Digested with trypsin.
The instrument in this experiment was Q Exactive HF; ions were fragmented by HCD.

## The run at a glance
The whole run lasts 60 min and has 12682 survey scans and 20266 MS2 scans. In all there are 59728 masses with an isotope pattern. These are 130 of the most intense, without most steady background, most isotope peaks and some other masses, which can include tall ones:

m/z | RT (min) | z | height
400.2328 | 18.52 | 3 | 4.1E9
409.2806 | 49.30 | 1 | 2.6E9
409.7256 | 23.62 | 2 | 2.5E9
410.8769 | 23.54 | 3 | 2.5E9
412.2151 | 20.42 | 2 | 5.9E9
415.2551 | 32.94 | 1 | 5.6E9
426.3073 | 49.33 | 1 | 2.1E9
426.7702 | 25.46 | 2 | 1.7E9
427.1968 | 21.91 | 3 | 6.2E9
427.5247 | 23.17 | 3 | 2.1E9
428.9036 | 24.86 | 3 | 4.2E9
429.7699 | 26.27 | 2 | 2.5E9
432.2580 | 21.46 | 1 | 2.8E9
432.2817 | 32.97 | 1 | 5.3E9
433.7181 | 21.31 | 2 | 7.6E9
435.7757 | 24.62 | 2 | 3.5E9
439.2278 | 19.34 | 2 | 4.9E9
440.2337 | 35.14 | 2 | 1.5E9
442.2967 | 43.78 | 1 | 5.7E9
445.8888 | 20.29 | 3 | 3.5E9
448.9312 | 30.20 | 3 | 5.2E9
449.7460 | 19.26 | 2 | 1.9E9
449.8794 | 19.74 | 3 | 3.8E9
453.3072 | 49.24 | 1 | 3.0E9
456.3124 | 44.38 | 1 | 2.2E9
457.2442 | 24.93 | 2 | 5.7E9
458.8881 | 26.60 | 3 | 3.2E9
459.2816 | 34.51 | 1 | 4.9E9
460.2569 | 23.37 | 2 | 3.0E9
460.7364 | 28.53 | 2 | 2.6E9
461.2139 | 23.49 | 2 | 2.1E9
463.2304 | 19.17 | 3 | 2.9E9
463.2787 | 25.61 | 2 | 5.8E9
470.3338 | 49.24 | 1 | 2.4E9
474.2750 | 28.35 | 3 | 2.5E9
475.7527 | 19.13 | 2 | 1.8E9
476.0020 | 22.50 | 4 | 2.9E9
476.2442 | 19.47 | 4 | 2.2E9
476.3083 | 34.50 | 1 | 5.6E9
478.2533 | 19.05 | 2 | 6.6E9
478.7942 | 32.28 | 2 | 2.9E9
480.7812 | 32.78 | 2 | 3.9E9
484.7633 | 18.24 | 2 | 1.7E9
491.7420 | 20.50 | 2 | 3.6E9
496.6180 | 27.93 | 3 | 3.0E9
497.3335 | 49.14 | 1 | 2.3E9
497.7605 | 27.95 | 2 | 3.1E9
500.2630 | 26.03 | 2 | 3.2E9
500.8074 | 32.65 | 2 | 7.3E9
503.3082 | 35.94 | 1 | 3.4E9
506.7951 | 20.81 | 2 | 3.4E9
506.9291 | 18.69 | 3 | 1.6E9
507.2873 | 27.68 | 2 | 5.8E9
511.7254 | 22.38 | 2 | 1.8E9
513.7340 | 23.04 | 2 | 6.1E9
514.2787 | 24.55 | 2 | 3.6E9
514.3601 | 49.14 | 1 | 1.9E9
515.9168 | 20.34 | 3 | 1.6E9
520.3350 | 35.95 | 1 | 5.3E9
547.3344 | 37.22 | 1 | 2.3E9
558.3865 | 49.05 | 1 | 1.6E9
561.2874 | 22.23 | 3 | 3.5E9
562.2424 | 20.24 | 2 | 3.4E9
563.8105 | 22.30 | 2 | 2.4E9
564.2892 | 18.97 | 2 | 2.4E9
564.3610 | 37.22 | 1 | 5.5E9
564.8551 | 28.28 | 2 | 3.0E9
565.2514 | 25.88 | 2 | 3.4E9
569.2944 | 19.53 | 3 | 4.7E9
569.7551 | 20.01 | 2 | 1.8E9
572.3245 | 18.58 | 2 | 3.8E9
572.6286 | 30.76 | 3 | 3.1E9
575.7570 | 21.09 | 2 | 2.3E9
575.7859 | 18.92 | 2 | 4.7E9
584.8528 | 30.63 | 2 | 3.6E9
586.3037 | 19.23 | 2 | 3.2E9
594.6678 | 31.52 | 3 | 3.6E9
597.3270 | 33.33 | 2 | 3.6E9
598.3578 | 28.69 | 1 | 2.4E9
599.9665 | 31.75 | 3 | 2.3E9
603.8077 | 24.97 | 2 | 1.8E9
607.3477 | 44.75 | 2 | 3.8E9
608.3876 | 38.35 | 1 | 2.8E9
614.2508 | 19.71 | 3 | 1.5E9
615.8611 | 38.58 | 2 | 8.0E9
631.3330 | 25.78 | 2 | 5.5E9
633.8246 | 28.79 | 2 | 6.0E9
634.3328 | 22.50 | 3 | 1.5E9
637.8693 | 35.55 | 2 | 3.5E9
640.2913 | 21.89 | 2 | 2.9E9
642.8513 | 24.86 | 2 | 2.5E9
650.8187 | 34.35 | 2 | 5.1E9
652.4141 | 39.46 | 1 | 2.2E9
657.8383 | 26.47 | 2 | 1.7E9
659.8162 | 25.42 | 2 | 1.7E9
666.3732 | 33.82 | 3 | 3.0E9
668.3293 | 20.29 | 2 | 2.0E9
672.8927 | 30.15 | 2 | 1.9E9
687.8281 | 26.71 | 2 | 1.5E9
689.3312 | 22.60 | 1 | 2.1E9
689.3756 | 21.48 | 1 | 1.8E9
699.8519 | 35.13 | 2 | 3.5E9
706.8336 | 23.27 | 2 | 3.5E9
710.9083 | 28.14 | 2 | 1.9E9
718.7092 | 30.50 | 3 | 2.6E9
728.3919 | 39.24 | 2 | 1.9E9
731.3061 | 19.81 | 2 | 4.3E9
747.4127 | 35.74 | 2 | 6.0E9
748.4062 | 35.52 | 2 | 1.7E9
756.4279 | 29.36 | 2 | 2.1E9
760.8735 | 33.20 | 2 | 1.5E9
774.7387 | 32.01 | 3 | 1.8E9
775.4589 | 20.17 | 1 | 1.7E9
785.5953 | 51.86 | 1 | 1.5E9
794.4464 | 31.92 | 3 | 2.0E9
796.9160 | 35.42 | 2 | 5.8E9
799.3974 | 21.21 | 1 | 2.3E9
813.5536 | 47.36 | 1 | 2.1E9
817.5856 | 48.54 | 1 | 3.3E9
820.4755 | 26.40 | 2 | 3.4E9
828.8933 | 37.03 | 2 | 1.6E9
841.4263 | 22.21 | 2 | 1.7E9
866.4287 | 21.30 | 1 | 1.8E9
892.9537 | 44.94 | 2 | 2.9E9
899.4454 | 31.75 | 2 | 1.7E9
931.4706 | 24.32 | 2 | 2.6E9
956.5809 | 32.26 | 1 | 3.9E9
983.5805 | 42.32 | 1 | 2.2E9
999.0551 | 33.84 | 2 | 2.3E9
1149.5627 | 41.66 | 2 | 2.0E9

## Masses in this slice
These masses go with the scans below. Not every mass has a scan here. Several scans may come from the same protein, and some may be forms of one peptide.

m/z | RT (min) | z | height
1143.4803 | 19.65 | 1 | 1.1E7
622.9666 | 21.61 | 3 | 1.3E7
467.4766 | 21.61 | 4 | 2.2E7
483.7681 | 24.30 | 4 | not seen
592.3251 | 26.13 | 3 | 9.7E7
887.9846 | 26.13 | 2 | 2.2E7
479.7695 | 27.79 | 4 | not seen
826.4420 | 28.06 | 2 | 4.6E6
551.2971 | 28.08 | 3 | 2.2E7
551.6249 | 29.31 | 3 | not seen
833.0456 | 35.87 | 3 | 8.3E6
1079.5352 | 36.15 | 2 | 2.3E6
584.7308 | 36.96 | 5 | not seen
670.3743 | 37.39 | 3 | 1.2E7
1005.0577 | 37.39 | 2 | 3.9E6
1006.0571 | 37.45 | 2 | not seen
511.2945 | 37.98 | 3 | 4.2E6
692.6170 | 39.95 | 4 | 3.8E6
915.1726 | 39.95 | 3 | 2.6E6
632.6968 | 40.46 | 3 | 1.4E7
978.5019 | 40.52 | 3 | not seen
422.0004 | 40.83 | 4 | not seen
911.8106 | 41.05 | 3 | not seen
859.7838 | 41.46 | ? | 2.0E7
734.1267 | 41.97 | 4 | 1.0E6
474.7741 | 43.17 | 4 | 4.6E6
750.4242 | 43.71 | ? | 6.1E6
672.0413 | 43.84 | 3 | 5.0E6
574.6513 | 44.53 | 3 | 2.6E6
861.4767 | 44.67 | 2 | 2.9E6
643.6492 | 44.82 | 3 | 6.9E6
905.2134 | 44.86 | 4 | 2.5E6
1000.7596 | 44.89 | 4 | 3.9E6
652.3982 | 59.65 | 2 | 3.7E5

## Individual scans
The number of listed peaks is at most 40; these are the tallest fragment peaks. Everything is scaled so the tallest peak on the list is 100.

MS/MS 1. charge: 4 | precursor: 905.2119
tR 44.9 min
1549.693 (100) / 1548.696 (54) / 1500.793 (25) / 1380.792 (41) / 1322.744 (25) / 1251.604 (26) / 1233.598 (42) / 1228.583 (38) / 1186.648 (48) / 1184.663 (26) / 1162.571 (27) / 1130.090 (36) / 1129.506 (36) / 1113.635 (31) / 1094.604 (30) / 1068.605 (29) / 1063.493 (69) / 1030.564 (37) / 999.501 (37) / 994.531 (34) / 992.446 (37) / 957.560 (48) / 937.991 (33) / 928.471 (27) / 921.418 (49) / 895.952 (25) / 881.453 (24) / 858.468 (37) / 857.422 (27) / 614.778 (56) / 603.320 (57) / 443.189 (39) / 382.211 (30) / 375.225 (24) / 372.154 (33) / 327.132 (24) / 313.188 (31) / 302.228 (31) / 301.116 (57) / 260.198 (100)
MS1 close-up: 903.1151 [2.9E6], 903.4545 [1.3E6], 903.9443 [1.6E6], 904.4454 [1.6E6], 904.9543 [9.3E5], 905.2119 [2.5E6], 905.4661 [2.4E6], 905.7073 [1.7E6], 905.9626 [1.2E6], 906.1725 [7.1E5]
Peptide: ANDAAGDGTTTATVLAQ[Deamidated]AIITEGLKAVAAGM[Oxidation]NPMDLK, probability 0.75; else ANDAAGDGTTTATVLAQAIITEGLKAVAAGM[Oxidation]NPMDLK as its M+1 isotope, probability 0.15
The 1 Da shift has two readings: isotope or deamidation.
Fragment matches (top candidate):
260.198	y2
301.116	b3
313.188	int(AVAA)
372.154	b4
375.225	y3
443.189	b5
603.320	y5
857.422	y8-CH4SO
881.453	y17(2+)
921.418	y8
937.991	y18(2+)
992.446	y9
994.531	y19(2+)
999.501	y10-CH4SO
1063.493	y10
1130.090	y22(2+)
1162.571	y11
1186.648	y23(2+)
1233.598	y12

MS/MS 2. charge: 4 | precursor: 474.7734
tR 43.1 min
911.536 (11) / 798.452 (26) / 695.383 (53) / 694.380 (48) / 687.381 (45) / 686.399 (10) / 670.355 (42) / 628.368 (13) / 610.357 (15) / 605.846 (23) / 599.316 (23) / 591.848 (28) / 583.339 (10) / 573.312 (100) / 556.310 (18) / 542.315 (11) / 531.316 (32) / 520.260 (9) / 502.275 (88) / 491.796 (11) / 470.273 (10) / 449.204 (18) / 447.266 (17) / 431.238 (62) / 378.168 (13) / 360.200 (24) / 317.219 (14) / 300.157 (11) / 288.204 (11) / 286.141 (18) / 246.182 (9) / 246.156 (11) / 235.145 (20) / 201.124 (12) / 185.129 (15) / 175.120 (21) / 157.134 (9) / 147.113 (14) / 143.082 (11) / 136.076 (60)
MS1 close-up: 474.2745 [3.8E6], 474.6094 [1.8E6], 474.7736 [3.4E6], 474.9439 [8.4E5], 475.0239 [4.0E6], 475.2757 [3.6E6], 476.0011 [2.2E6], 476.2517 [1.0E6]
Peptide: unassigned

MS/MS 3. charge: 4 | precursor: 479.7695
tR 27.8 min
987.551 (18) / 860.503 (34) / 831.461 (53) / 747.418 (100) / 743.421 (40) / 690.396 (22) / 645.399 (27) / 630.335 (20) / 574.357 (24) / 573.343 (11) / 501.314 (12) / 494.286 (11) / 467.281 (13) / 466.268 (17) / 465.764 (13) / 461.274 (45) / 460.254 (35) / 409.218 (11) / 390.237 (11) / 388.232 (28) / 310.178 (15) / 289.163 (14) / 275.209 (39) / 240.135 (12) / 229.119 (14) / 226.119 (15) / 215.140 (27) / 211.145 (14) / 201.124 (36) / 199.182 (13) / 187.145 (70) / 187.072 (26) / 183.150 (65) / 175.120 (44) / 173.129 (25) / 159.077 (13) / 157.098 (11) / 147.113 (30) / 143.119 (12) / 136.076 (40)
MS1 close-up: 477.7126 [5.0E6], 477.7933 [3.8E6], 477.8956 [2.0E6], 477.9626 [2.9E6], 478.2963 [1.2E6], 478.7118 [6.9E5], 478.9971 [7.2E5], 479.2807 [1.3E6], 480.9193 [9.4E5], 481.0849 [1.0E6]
Peptide: VEKITLNMGVGEAIADKK, probability 0.99
Fragment matches:
147.113	y1
201.124	a2
229.119	b2
275.209	y2
390.237	y3
461.274	y4
465.764	y9(2+)
574.357	y5
645.399	y6
831.461	y8
987.551	y10

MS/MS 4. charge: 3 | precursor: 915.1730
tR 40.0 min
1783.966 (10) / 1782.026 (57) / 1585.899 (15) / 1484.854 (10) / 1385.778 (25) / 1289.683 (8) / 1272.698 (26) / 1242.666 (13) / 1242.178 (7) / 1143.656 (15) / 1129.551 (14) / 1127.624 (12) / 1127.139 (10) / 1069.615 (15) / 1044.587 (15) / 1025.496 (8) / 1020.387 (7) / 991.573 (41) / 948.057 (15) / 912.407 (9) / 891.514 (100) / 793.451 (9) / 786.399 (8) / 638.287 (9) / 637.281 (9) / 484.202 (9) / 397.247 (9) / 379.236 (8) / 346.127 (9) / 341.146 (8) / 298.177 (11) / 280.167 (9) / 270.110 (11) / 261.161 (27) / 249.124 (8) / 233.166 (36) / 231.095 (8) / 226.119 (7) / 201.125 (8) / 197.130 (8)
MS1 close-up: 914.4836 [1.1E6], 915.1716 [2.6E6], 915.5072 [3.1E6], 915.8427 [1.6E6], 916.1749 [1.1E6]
Peptide: IFTEDGVSIPVTVIEVEANRVTQVK, probability 0.99
Fragment matches:
197.130	int(PV)
201.125	int(SI)
233.166	a2
249.124	int(FT)
261.161	b2
280.167	int(SIP-H2O)
298.177	int(SIP)
346.127	int(TED)
397.247	int(VSIP)
793.451	y14(2+)
891.514	y16(2+)
948.057	y17(2+)
991.573	y18(2+)
1044.587	y9
1069.615	y20(2+)
1127.139	y21(2+)
1143.656	y10
1242.178	y23(2+)
1272.698	y11
1385.778	y12
1484.854	y13
1585.899	y14
1782.026	y16

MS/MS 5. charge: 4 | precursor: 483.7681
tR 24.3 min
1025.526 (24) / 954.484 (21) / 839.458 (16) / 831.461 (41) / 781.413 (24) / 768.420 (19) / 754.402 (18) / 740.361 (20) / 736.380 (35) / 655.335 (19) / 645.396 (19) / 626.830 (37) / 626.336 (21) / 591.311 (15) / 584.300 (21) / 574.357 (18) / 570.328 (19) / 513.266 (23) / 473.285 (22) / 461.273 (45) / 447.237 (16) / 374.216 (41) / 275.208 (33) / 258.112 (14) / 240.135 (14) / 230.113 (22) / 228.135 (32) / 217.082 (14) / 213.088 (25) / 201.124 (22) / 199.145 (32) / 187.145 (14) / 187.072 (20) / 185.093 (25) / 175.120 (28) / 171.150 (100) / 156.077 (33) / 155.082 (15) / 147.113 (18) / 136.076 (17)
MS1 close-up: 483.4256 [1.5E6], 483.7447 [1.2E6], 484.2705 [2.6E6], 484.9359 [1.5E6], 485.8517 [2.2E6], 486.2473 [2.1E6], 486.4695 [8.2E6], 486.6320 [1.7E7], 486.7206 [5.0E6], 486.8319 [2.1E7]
Against scan 3, the neutral mass is about 15.99 Da heavier. The peaks in common include that scan's y1, y2, y4, y5, y6 and y8.
Peptide: VEKITLNM[Oxidation]GVGEAIADKK, probability 0.90
Fragment matches:
147.113	y1
201.124	a2
275.208	y2
461.273	y4
574.357	y5
645.396	y6
831.461	y8

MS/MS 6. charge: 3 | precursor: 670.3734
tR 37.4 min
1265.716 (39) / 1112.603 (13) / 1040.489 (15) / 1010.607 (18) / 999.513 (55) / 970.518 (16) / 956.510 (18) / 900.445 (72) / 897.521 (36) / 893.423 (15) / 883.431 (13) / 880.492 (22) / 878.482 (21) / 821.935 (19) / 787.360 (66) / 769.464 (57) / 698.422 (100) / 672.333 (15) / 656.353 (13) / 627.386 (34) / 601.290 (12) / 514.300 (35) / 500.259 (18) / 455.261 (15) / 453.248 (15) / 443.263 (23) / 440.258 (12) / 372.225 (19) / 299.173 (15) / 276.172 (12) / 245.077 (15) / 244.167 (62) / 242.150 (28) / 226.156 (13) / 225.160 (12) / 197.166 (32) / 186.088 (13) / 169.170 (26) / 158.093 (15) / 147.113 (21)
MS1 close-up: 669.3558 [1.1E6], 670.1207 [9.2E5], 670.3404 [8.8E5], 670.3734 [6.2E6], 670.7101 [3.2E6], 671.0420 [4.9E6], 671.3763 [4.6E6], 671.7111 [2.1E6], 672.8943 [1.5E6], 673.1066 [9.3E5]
Peptide: DATNKAADIVLQAAIAAGAPK, probability 0.99
Fragment matches:
147.113	y1
226.156	y2-H2O
242.150	int(LQ)
244.167	y2
372.225	y4
443.263	y5
500.259	b10(2+)
514.300	y6
601.290	b6
627.386	y7
656.353	b13(2+)
672.333	b7
698.422	y8
769.464	y9
787.360	b8
880.492	y10-NH3
897.521	y10
900.445	b9
999.513	b10
1010.607	y11
1112.603	b11

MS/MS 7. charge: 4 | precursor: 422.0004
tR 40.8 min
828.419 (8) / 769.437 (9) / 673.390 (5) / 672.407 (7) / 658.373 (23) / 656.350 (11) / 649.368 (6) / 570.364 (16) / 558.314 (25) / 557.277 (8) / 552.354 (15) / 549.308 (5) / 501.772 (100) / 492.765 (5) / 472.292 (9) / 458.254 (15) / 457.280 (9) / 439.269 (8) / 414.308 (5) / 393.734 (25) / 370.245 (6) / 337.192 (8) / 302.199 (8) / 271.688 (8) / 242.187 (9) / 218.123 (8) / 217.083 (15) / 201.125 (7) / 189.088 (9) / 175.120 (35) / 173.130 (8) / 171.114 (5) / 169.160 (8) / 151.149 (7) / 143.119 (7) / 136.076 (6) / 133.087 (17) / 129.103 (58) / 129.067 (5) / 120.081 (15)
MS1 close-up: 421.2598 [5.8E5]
Peptide: GALKSILSELVRQDR, probability 0.99
Fragment matches:
129.067	b2
173.130	int(SI-CO)
175.120	y1
189.088	int(SE-CO)
201.125	int(SI)
217.083	int(SE)
242.187	int(LK)
337.192	y5(2+)
370.245	b4
393.734	y6(2+)
439.269	b5-H2O
457.280	b5
458.254	y7(2+)
492.765	y8-H2O(2+)
501.772	y8(2+)
549.308	y9-H2O(2+)
552.354	b6-H2O
557.277	y4-NH3
558.314	y9(2+)
570.364	b6
649.368	y11-H2O(2+)
656.350	y5-NH3
658.373	y11(2+)
769.437	y6-NH3

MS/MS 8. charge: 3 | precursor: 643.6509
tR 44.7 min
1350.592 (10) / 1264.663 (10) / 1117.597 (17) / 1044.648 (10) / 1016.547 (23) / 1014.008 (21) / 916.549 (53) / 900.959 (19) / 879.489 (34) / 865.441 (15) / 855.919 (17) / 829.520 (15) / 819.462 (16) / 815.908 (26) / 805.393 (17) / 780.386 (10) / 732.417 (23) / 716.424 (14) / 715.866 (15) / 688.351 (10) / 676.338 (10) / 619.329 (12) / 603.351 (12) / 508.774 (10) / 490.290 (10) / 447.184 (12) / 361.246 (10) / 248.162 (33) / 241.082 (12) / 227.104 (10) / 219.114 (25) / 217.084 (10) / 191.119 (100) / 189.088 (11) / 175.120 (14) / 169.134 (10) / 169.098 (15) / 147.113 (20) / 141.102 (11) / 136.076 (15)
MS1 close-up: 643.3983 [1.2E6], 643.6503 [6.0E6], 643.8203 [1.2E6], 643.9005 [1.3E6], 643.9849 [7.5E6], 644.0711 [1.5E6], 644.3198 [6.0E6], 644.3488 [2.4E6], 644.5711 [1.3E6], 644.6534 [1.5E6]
Peptide: none found

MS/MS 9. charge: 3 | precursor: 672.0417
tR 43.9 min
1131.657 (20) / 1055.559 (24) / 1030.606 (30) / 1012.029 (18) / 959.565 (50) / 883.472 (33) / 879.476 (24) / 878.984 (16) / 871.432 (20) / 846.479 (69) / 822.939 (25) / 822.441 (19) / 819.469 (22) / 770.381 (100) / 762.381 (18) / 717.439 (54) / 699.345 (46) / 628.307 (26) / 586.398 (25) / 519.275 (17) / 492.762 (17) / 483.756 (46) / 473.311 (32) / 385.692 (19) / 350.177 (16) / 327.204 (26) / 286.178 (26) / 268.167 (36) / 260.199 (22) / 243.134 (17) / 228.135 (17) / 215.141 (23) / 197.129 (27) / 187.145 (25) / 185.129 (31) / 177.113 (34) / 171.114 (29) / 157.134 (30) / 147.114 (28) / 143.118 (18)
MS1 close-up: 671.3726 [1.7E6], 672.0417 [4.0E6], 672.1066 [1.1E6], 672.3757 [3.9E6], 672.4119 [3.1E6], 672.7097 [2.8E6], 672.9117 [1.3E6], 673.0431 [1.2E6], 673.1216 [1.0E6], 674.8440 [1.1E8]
Peptide: AGNKGAEAALTALEMINVLK, probability 0.99
Fragment matches:
147.114	y1
157.134	int(AL-CO)
185.129	int(AL)
187.145	int(LT-CO)
197.129	int(LT-H2O)
215.141	int(LT)
228.135	int(IN)
243.134	int(LE)
260.199	y2
268.167	int(ALT-H2O)
286.178	int(ALT)
327.204	int(INV)
350.177	b8(2+)
385.692	b9(2+)
473.311	y4
483.756	b11-H2O(2+)
492.762	b11(2+)
519.275	b12-H2O(2+)
586.398	y5
628.307	b7
699.345	b8
717.439	y6
770.381	b9
846.479	y7
883.472	b10
959.565	y8
1030.606	y9
1055.559	b12
1131.657	y10

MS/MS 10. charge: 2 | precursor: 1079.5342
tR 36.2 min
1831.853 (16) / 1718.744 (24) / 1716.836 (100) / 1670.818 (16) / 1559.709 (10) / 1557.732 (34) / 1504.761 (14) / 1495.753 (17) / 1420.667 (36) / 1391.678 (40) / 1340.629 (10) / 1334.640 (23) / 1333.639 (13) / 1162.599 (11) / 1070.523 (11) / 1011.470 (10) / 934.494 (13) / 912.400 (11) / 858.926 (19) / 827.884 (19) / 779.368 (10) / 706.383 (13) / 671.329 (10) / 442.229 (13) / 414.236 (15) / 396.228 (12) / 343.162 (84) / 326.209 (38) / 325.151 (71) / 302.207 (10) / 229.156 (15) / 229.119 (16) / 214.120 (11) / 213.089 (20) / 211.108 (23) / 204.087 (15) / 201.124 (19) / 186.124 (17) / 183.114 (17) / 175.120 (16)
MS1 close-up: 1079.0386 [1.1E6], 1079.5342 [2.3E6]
Peptide: unidentified

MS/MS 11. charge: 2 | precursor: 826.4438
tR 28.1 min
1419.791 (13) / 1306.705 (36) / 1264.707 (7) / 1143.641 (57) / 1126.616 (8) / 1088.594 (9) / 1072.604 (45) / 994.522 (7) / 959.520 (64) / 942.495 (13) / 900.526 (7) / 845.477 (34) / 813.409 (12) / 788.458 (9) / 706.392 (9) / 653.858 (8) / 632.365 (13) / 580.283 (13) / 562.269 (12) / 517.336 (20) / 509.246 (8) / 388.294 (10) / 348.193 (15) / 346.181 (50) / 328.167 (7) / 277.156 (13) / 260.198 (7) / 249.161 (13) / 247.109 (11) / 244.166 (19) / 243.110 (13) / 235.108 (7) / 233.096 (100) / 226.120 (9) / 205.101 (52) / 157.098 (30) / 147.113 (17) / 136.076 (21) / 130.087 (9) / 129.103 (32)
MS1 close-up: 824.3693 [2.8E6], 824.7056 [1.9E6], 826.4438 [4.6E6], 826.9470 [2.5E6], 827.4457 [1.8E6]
Peptide: TMLYAINGGVDEKLK, probability 0.99
Fragment matches:
129.103	y1-H2O
130.087	y1-NH3
136.076	imm(Y)
147.113	y1
157.098	int(GV)
205.101	a2
233.096	b2
235.108	int(YA)
249.161	int(LY-CO)
260.198	y2
277.156	int(LY)
328.167	b3-H2O
346.181	b3
348.193	int(LYA)
388.294	y3
509.246	b4
517.336	y4
562.269	b5-H2O
580.283	b5
632.365	y5
653.858	y12(2+)
788.458	y7
845.477	y8
942.495	y9-NH3
959.520	y9
1072.604	y10
1126.616	y11-NH3
1143.641	y11
1306.705	y12
1419.791	y13

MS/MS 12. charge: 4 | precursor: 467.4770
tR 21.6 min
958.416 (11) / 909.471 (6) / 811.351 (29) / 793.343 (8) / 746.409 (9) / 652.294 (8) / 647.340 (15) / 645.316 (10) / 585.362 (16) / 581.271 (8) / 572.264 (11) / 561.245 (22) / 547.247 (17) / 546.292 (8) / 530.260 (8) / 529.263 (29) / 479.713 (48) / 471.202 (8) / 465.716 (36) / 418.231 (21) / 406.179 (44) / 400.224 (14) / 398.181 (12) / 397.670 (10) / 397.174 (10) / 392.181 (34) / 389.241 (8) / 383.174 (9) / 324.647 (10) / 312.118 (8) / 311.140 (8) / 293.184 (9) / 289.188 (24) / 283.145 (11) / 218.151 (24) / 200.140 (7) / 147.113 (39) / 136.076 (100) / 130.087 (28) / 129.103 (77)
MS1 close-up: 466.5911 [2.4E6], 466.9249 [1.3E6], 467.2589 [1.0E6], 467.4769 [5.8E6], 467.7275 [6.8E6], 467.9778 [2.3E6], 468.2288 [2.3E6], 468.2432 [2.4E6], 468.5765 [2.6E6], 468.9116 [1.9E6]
Peptide: YGAHGTSHFYVTQEAAK, probability 0.99
Fragment matches:
129.103	y1-H2O
130.087	y1-NH3
136.076	imm(Y)
147.113	y1
200.140	y2-H2O
218.151	y2
283.145	int(FY-CO)
289.188	y3
311.140	int(FY)
397.174	b8-H2O(2+)
400.224	y4-H2O
406.179	b8(2+)
418.231	y4
479.713	b9(2+)
529.263	y5-NH3
546.292	y5
561.245	b10(2+)
647.340	y6
652.294	b12-H2O(2+)
746.409	y7
793.343	b8-H2O
811.351	b8
909.471	y8
958.416	b9

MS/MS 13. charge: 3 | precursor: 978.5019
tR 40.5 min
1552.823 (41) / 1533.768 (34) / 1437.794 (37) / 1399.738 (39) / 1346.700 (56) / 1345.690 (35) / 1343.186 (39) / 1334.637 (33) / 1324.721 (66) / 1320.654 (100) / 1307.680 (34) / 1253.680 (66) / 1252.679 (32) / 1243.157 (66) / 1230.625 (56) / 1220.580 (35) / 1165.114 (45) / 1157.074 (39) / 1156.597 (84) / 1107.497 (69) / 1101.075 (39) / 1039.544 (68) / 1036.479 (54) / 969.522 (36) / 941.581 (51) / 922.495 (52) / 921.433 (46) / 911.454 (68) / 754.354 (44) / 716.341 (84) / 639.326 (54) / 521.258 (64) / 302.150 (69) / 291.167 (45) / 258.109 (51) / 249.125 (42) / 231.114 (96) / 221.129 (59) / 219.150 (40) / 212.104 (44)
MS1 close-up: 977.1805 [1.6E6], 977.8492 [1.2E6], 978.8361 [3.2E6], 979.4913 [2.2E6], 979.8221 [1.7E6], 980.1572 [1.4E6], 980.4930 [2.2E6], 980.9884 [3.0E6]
Peptide: FTAEGVQEIDYKDIATLKNYITESGK, probability 0.99
Fragment matches:
221.129	a2
231.114	b2-H2O
249.125	b2
258.109	int(QE)
291.167	y3
302.150	b3-H2O
521.258	y5
911.454	y8
922.495	y16(2+)
1039.544	y9
1101.075	y19(2+)
1156.597	y20-NH3(2+)
1165.114	y20(2+)
1243.157	y22(2+)
1253.680	y11
1307.680	y23(2+)
1324.721	y12
1343.186	y24(2+)
1437.794	y13
1552.823	y14

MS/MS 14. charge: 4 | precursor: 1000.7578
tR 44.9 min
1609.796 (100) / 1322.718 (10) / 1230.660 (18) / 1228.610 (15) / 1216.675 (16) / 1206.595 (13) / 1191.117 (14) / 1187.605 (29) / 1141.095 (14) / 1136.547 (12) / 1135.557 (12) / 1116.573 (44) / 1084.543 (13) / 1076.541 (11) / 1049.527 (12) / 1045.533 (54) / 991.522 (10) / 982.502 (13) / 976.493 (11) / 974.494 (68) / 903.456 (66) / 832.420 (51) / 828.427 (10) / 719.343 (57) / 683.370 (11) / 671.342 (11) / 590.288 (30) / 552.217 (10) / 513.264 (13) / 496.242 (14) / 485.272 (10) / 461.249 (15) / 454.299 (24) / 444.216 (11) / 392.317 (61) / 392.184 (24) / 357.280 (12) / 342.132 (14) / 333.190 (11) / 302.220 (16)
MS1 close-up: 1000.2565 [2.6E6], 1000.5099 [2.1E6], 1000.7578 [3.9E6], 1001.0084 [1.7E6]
Peptide: GIDQVGLAVAEMDRVTQQNASLVEESAAAAAALEEQASR as its M+1 isotope, probability 0.75; else GIDQVGLAVAEMDRVTQQN[Deamidated]ASLVEESAAAAAALEEQASR, probability 0.05
The 1 Da shift has two readings: isotope or deamidation.
Fragment matches (top candidate):
333.190	y3
461.249	y4
485.272	a5
496.242	b5-NH3
513.264	b5
590.288	y5
683.370	b7
828.427	b16(2+)
832.420	y7
903.456	y8
974.494	y9
1045.533	y10
1116.573	y11
1187.605	y12

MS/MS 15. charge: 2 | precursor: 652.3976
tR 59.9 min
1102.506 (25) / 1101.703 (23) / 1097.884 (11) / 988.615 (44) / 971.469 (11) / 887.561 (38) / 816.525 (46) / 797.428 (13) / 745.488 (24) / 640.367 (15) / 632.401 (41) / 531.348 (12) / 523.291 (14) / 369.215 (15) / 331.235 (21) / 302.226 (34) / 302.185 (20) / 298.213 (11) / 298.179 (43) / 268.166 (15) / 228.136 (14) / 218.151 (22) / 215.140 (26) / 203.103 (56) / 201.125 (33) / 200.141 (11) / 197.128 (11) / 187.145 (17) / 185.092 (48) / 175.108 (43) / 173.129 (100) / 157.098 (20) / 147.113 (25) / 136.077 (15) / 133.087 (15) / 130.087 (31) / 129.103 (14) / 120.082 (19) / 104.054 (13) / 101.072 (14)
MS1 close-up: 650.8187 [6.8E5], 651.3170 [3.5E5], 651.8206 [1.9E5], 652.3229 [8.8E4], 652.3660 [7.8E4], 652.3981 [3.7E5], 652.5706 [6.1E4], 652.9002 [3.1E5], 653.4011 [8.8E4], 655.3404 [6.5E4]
Peptide: TTLTAAITTVLAK, probability 0.99
Fragment matches:
129.103	y1-H2O
130.087	y1-NH3
147.113	y1
175.108	a2
185.092	b2-H2O
187.145	int(TL-CO)
197.128	int(TL-H2O)
200.141	y2-H2O
201.125	y2-NH3
203.103	b2
215.140	int(TL)
218.151	y2
298.179	b3-H2O
331.235	y3
531.348	y5
632.401	y6
745.488	y7
816.525	y8
887.561	y9
988.615	y10
1101.703	y11

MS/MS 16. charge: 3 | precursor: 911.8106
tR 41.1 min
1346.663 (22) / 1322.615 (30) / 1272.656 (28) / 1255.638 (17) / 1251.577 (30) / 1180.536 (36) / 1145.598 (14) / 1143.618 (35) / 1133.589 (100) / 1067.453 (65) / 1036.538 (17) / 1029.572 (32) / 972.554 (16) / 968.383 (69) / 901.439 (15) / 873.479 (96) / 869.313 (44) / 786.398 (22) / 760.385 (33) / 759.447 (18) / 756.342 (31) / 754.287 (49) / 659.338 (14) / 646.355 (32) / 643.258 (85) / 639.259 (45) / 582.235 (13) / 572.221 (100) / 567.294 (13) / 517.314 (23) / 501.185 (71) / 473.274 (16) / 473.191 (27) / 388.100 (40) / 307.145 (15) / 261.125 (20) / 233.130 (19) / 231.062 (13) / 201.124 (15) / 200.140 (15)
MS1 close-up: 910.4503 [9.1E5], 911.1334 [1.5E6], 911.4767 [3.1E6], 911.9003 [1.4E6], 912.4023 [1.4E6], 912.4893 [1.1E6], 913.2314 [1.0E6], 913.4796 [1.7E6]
Peptide: not identified

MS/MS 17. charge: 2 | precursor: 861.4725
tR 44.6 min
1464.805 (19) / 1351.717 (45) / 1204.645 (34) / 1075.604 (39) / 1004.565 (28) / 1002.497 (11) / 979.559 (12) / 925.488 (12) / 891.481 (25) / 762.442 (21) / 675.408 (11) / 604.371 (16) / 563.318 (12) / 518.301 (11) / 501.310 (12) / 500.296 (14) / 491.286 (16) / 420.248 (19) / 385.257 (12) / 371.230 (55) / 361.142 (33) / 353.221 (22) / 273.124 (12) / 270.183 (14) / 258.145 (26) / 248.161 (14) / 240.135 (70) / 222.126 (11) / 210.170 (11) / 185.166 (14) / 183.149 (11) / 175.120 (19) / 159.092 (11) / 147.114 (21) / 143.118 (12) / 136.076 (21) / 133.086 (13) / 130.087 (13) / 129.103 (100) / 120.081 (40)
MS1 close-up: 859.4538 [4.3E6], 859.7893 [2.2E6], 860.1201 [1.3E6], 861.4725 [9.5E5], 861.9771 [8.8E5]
Peptide: EKIFEALESALATATK, probability 0.99
Fragment matches:
120.081	imm(F)
129.103	y1-H2O
130.087	y1-NH3
147.114	y1
240.135	b2-H2O
248.161	y2
258.145	b2
353.221	b3-H2O
371.230	b3
420.248	y4
491.286	y5
500.296	b4-H2O
518.301	b4
604.371	y6
675.408	y7
762.442	y8
891.481	y9
1004.565	y10
1075.604	y11
1204.645	y12
1351.717	y13
1464.805	y14

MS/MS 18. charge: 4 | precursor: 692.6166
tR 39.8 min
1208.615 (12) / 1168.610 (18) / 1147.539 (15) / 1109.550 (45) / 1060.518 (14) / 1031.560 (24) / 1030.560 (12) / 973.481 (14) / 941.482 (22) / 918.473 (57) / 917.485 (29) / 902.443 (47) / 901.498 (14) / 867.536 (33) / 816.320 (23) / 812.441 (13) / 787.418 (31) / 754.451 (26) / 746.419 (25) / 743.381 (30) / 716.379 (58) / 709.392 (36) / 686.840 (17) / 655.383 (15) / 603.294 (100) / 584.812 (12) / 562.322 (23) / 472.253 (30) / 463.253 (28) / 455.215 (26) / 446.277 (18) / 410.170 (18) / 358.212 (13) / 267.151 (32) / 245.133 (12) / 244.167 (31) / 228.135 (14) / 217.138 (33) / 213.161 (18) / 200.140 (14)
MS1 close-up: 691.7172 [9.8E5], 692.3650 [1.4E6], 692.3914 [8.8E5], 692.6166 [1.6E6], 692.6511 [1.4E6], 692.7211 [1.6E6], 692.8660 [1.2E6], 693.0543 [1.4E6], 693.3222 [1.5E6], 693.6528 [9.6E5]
Peptide: MLNKPVEEVNIITCH[Oxidation]LGNGGSVSAIR, probability 0.60
Fragment matches:
217.138	a2
245.133	b2
446.277	y4
746.419	y8
812.441	b7
917.485	y10
941.482	b8
1030.560	y11

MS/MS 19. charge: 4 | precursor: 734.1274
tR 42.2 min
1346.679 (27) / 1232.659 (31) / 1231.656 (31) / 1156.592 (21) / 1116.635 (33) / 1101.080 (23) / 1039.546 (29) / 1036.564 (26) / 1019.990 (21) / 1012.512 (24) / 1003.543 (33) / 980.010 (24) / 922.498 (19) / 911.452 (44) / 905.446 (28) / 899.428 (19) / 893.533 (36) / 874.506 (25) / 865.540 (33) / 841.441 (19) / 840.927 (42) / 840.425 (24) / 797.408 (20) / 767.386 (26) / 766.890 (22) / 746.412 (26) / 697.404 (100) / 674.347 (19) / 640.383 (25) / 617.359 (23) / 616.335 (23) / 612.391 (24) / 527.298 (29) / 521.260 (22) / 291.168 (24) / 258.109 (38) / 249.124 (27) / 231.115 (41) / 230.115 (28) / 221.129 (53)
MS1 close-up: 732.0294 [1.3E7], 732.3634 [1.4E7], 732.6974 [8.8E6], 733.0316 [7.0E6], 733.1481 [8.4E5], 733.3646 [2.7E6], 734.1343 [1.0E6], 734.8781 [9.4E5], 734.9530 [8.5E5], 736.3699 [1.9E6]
Same neutral mass as scan 13, in a different charge state, but 2 min later. Recurring here: that scan's b2, y3, y5, y8, y9, y16(2+) and y19(2+).
Peptide: FTAEGVQEIDYKDIATLKNYITESGK, probability 0.90
Fragment matches:
221.129	a2
231.115	b2-H2O
249.124	b2
258.109	int(AEG)
291.168	y3
521.260	y5
616.335	y6-H2O
767.386	b20(3+)
797.408	y7
911.452	y8
922.498	y16(2+)
980.010	y17(2+)
1036.564	y18(2+)
1039.546	y9
1101.080	y19(2+)
1156.592	y20-NH3(2+)

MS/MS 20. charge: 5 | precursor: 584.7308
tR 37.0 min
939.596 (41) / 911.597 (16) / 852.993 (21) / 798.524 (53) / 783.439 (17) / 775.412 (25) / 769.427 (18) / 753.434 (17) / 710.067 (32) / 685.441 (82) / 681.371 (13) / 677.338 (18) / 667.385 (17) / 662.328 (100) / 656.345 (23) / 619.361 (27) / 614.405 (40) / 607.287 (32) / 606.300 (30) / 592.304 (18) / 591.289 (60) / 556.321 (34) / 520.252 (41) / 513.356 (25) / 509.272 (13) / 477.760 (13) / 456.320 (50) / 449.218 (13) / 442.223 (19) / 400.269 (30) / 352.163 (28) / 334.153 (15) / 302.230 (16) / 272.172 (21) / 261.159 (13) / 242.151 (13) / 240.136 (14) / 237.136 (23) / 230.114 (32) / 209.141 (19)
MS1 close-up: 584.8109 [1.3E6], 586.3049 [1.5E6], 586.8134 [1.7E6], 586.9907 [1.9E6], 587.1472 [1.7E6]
Peptide: HVDPAAAIQQGKVESSKDFLIATLKPR, probability 0.99
Fragment matches:
209.141	a2
237.136	b2
240.136	int(PAA)
242.151	int(IQ)
261.159	int(FL)
272.172	y2
334.153	b3-H2O
352.163	b3
400.269	y3
449.218	b4
513.356	y4
520.252	b5
591.289	b6
614.405	y5
662.328	b7
685.441	y6
753.434	y20(3+)
775.412	b8
798.524	y7
911.597	y8

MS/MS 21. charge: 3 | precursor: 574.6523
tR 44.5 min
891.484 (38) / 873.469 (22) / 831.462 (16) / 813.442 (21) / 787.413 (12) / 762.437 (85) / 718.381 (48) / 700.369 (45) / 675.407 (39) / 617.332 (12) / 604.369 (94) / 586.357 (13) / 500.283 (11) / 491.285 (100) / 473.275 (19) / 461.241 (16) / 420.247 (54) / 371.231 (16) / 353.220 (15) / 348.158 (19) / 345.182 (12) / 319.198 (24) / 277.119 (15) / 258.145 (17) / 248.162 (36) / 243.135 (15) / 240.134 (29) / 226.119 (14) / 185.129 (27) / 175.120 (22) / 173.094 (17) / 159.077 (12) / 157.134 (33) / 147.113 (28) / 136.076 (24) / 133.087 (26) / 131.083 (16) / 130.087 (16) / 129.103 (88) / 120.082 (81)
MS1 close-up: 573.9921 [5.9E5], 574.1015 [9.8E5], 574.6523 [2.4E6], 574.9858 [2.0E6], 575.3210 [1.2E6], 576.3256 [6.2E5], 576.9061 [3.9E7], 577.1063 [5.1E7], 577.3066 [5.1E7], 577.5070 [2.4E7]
The same neutral mass as scan 17, in a different charge state and at about the same time. The peaks in common include scan 17's y1, y2, y4, y5, y6, y7, y8 and y9.
Peptide: EKIFEALESALATATK, probability 0.99
Fragment matches:
120.082	imm(F)
129.103	y1-H2O
130.087	y1-NH3
131.083	int(SA-CO)
147.113	y1
157.134	int(AL-CO)
159.077	int(SA)
173.094	int(AT)
185.129	int(AL)
240.134	b2-H2O
243.135	int(LE)
248.162	y2
258.145	b2
277.119	int(FE)
319.198	y3
348.158	int(FEA)
353.220	b3-H2O
371.231	b3
420.247	y4
461.241	int(IFEA)
473.275	y5-H2O
491.285	y5
500.283	b4-H2O
586.357	y6-H2O
604.369	y6
675.407	y7
700.369	b6-H2O
718.381	b6
762.437	y8
831.462	b7
873.469	y9-H2O
891.484	y9

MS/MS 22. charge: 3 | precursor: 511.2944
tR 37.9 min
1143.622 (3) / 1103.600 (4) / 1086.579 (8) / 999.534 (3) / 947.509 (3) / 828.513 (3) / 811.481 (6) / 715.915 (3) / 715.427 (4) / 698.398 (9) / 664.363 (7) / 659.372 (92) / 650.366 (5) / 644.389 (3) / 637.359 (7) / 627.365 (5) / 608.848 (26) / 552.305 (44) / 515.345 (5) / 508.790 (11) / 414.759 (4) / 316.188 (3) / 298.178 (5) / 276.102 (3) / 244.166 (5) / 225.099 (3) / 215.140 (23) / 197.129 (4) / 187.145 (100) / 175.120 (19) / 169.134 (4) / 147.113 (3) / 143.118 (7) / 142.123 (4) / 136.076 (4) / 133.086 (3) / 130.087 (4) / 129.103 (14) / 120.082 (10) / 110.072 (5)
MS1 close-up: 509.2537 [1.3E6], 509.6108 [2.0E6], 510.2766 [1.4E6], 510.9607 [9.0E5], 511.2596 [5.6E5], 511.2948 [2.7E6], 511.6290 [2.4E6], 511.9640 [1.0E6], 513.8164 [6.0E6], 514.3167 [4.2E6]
Peptide: TLTLSGMLAEAIRR, probability 0.99
Fragment matches:
175.120	y1
187.145	a2
197.129	b2-H2O
215.140	b2
276.102	int(SGM)
298.178	b3-H2O
316.188	b3
414.759	y7(2+)
508.790	y9(2+)
515.345	y4
552.305	y10(2+)
608.848	y11(2+)
627.365	y5-NH3
644.389	y5
650.366	y12-H2O(2+)
659.372	y12(2+)
698.398	y6-NH3
715.427	y6
715.915	y13(2+)
811.481	y7-NH3
828.513	y7
1086.579	y10-NH3
1103.600	y10

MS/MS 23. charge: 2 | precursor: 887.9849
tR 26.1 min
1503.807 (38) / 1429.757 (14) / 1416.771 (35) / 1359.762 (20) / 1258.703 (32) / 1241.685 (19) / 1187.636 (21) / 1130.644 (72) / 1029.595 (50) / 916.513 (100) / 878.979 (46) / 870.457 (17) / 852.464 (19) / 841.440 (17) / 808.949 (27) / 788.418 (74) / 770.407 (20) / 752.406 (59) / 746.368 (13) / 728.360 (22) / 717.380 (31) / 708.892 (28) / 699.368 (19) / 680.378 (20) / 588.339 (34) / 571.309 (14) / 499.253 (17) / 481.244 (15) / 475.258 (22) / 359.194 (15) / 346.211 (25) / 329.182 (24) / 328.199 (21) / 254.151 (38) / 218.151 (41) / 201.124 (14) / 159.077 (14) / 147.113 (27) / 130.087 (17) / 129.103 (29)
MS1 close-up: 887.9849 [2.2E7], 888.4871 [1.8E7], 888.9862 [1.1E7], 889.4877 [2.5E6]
Peptide: ASLSGTQTIKAELEQAK, probability 0.99
Fragment matches:
129.103	y1-H2O
130.087	y1-NH3
147.113	y1
159.077	b2
201.124	y2-NH3
218.151	y2
254.151	b3-H2O
328.199	y3-H2O
329.182	y3-NH3
346.211	y3
359.194	b4
475.258	y4
499.253	b6-H2O
571.309	y5-NH3
588.339	y5
680.378	y12(2+)
699.368	y6-H2O
708.892	y13(2+)
717.380	y6
728.360	b8-H2O
746.368	b8
752.406	y14(2+)
770.407	y7-H2O
788.418	y7
808.949	y15(2+)
841.440	b9-H2O
852.464	y16(2+)
878.979	precursor-H2O(2+)
916.513	y8
1029.595	y9
1130.644	y10
1187.636	b12
1241.685	y11-NH3
1258.703	y11
1359.762	y12
1416.771	y13
1429.757	b14
1503.807	y14

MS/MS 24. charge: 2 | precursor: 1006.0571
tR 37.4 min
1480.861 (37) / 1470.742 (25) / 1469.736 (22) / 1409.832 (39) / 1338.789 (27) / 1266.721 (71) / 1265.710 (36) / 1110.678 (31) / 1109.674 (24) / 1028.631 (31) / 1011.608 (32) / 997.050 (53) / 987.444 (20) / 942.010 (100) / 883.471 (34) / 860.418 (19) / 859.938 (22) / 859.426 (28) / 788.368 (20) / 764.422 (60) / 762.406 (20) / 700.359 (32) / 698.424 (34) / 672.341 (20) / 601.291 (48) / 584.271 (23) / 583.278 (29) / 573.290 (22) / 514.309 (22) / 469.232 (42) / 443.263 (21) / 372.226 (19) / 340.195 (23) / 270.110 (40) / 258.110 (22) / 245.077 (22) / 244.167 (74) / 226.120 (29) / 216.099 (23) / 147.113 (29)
Peptide: DATNKAADIVLQAAIAAGAPK as its M+2 isotope, probability 0.65; else DATNKAADIVLQ[Deamidated]AAIAAGAPK as its M+1 isotope, probability 0.20
The 1 Da shift has two readings: isotope or deamidation.
Fragment matches (top candidate):
147.113	y1
226.120	int(GAP)
244.167	y2
258.110	int(AAD)
270.110	b3-H2O
372.226	y4
443.263	y5
584.271	b6-NH3
601.291	b6
672.341	b7
698.424	y8
883.471	b19(2+)
1109.674	y12
1110.678	y12 iso1

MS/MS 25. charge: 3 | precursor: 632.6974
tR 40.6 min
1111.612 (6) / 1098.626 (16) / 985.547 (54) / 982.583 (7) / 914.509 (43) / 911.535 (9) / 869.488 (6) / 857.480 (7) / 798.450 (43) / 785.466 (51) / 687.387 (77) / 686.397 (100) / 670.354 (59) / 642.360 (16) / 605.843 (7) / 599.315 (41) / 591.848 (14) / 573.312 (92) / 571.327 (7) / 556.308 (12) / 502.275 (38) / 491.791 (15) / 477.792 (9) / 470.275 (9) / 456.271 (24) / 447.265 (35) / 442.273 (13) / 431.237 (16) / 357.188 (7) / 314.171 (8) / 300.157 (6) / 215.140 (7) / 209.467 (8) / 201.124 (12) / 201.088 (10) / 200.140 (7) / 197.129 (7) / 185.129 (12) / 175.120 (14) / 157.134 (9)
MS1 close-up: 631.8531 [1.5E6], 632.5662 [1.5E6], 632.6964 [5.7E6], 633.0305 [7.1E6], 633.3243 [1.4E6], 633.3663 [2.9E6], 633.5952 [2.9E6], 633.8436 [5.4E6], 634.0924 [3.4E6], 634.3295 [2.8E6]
Peptide: unidentified

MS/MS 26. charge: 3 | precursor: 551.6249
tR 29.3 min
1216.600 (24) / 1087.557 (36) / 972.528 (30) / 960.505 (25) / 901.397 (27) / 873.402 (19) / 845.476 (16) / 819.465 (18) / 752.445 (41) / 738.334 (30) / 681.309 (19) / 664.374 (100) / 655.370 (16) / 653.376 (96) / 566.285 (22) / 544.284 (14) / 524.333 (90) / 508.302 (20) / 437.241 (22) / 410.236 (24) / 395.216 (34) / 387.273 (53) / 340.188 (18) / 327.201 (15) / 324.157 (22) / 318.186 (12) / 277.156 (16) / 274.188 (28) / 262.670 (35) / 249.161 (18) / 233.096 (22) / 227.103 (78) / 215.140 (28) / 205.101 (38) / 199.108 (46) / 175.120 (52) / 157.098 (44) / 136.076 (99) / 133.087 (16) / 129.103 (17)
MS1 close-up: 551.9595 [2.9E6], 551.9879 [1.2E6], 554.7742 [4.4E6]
Peptide: PPEIENGYVEHLVR as its M+1 isotope, probability 0.90
Fragment matches:
136.076	imm(Y)
175.120	y1
199.108	int(PE-CO)
227.103	int(PE)
262.670	y4(2+)
274.188	y2
318.186	y5-H2O(2+)
324.157	b3
340.188	int(PEI)
387.273	y3
437.241	b4
524.333	y4
566.285	b5
653.376	y5
752.445	y6
972.528	y8

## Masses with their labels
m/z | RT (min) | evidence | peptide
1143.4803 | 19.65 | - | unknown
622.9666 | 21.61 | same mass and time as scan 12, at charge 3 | YGAHGTSHFYVTQEAAK
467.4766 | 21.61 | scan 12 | YGAHGTSHFYVTQEAAK
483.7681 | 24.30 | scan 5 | VEKITLNM[Oxidation]GVGEAIADKK
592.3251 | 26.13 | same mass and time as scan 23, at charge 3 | ASLSGTQTIKAELEQAK
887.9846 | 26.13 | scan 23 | ASLSGTQTIKAELEQAK
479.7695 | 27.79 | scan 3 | VEKITLNMGVGEAIADKK
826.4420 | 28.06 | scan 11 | TMLYAINGGVDEKLK
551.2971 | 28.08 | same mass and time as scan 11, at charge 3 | TMLYAINGGVDEKLK
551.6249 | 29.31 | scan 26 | PPEIENGYVEHLVR as its M+1 isotope
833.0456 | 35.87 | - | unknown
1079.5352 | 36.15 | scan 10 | unknown
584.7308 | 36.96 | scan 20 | HVDPAAAIQQGKVESSKDFLIATLKPR
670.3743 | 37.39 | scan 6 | DATNKAADIVLQAAIAAGAPK
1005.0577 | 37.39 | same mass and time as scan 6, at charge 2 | DATNKAADIVLQAAIAAGAPK
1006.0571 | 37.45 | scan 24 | DATNKAADIVLQAAIAAGAPK as its M+2 isotope (uncertain)
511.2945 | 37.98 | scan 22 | TLTLSGMLAEAIRR
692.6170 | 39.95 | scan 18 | MLNKPVEEVNIITCH[Oxidation]LGNGGSVSAIR (uncertain)
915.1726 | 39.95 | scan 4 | IFTEDGVSIPVTVIEVEANRVTQVK
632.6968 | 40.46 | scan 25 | unknown
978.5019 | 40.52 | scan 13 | FTAEGVQEIDYKDIATLKNYITESGK
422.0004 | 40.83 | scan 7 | GALKSILSELVRQDR
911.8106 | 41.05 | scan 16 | unknown
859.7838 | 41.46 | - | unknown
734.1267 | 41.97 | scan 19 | FTAEGVQEIDYKDIATLKNYITESGK
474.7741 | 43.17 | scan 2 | unknown
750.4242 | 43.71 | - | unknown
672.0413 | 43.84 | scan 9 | AGNKGAEAALTALEMINVLK
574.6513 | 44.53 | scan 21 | EKIFEALESALATATK
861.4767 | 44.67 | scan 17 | EKIFEALESALATATK
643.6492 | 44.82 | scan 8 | unknown
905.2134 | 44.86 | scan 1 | ANDAAGDGTTTATVLAQ[Deamidated]AIITEGLKAVAAGM[Oxidation]NPMDLK (uncertain)
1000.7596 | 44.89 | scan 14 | GIDQVGLAVAEMDRVTQQNASLVEESAAAAAALEEQASR as its M+1 isotope (uncertain)
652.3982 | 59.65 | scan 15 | TTLTAAITTVLAK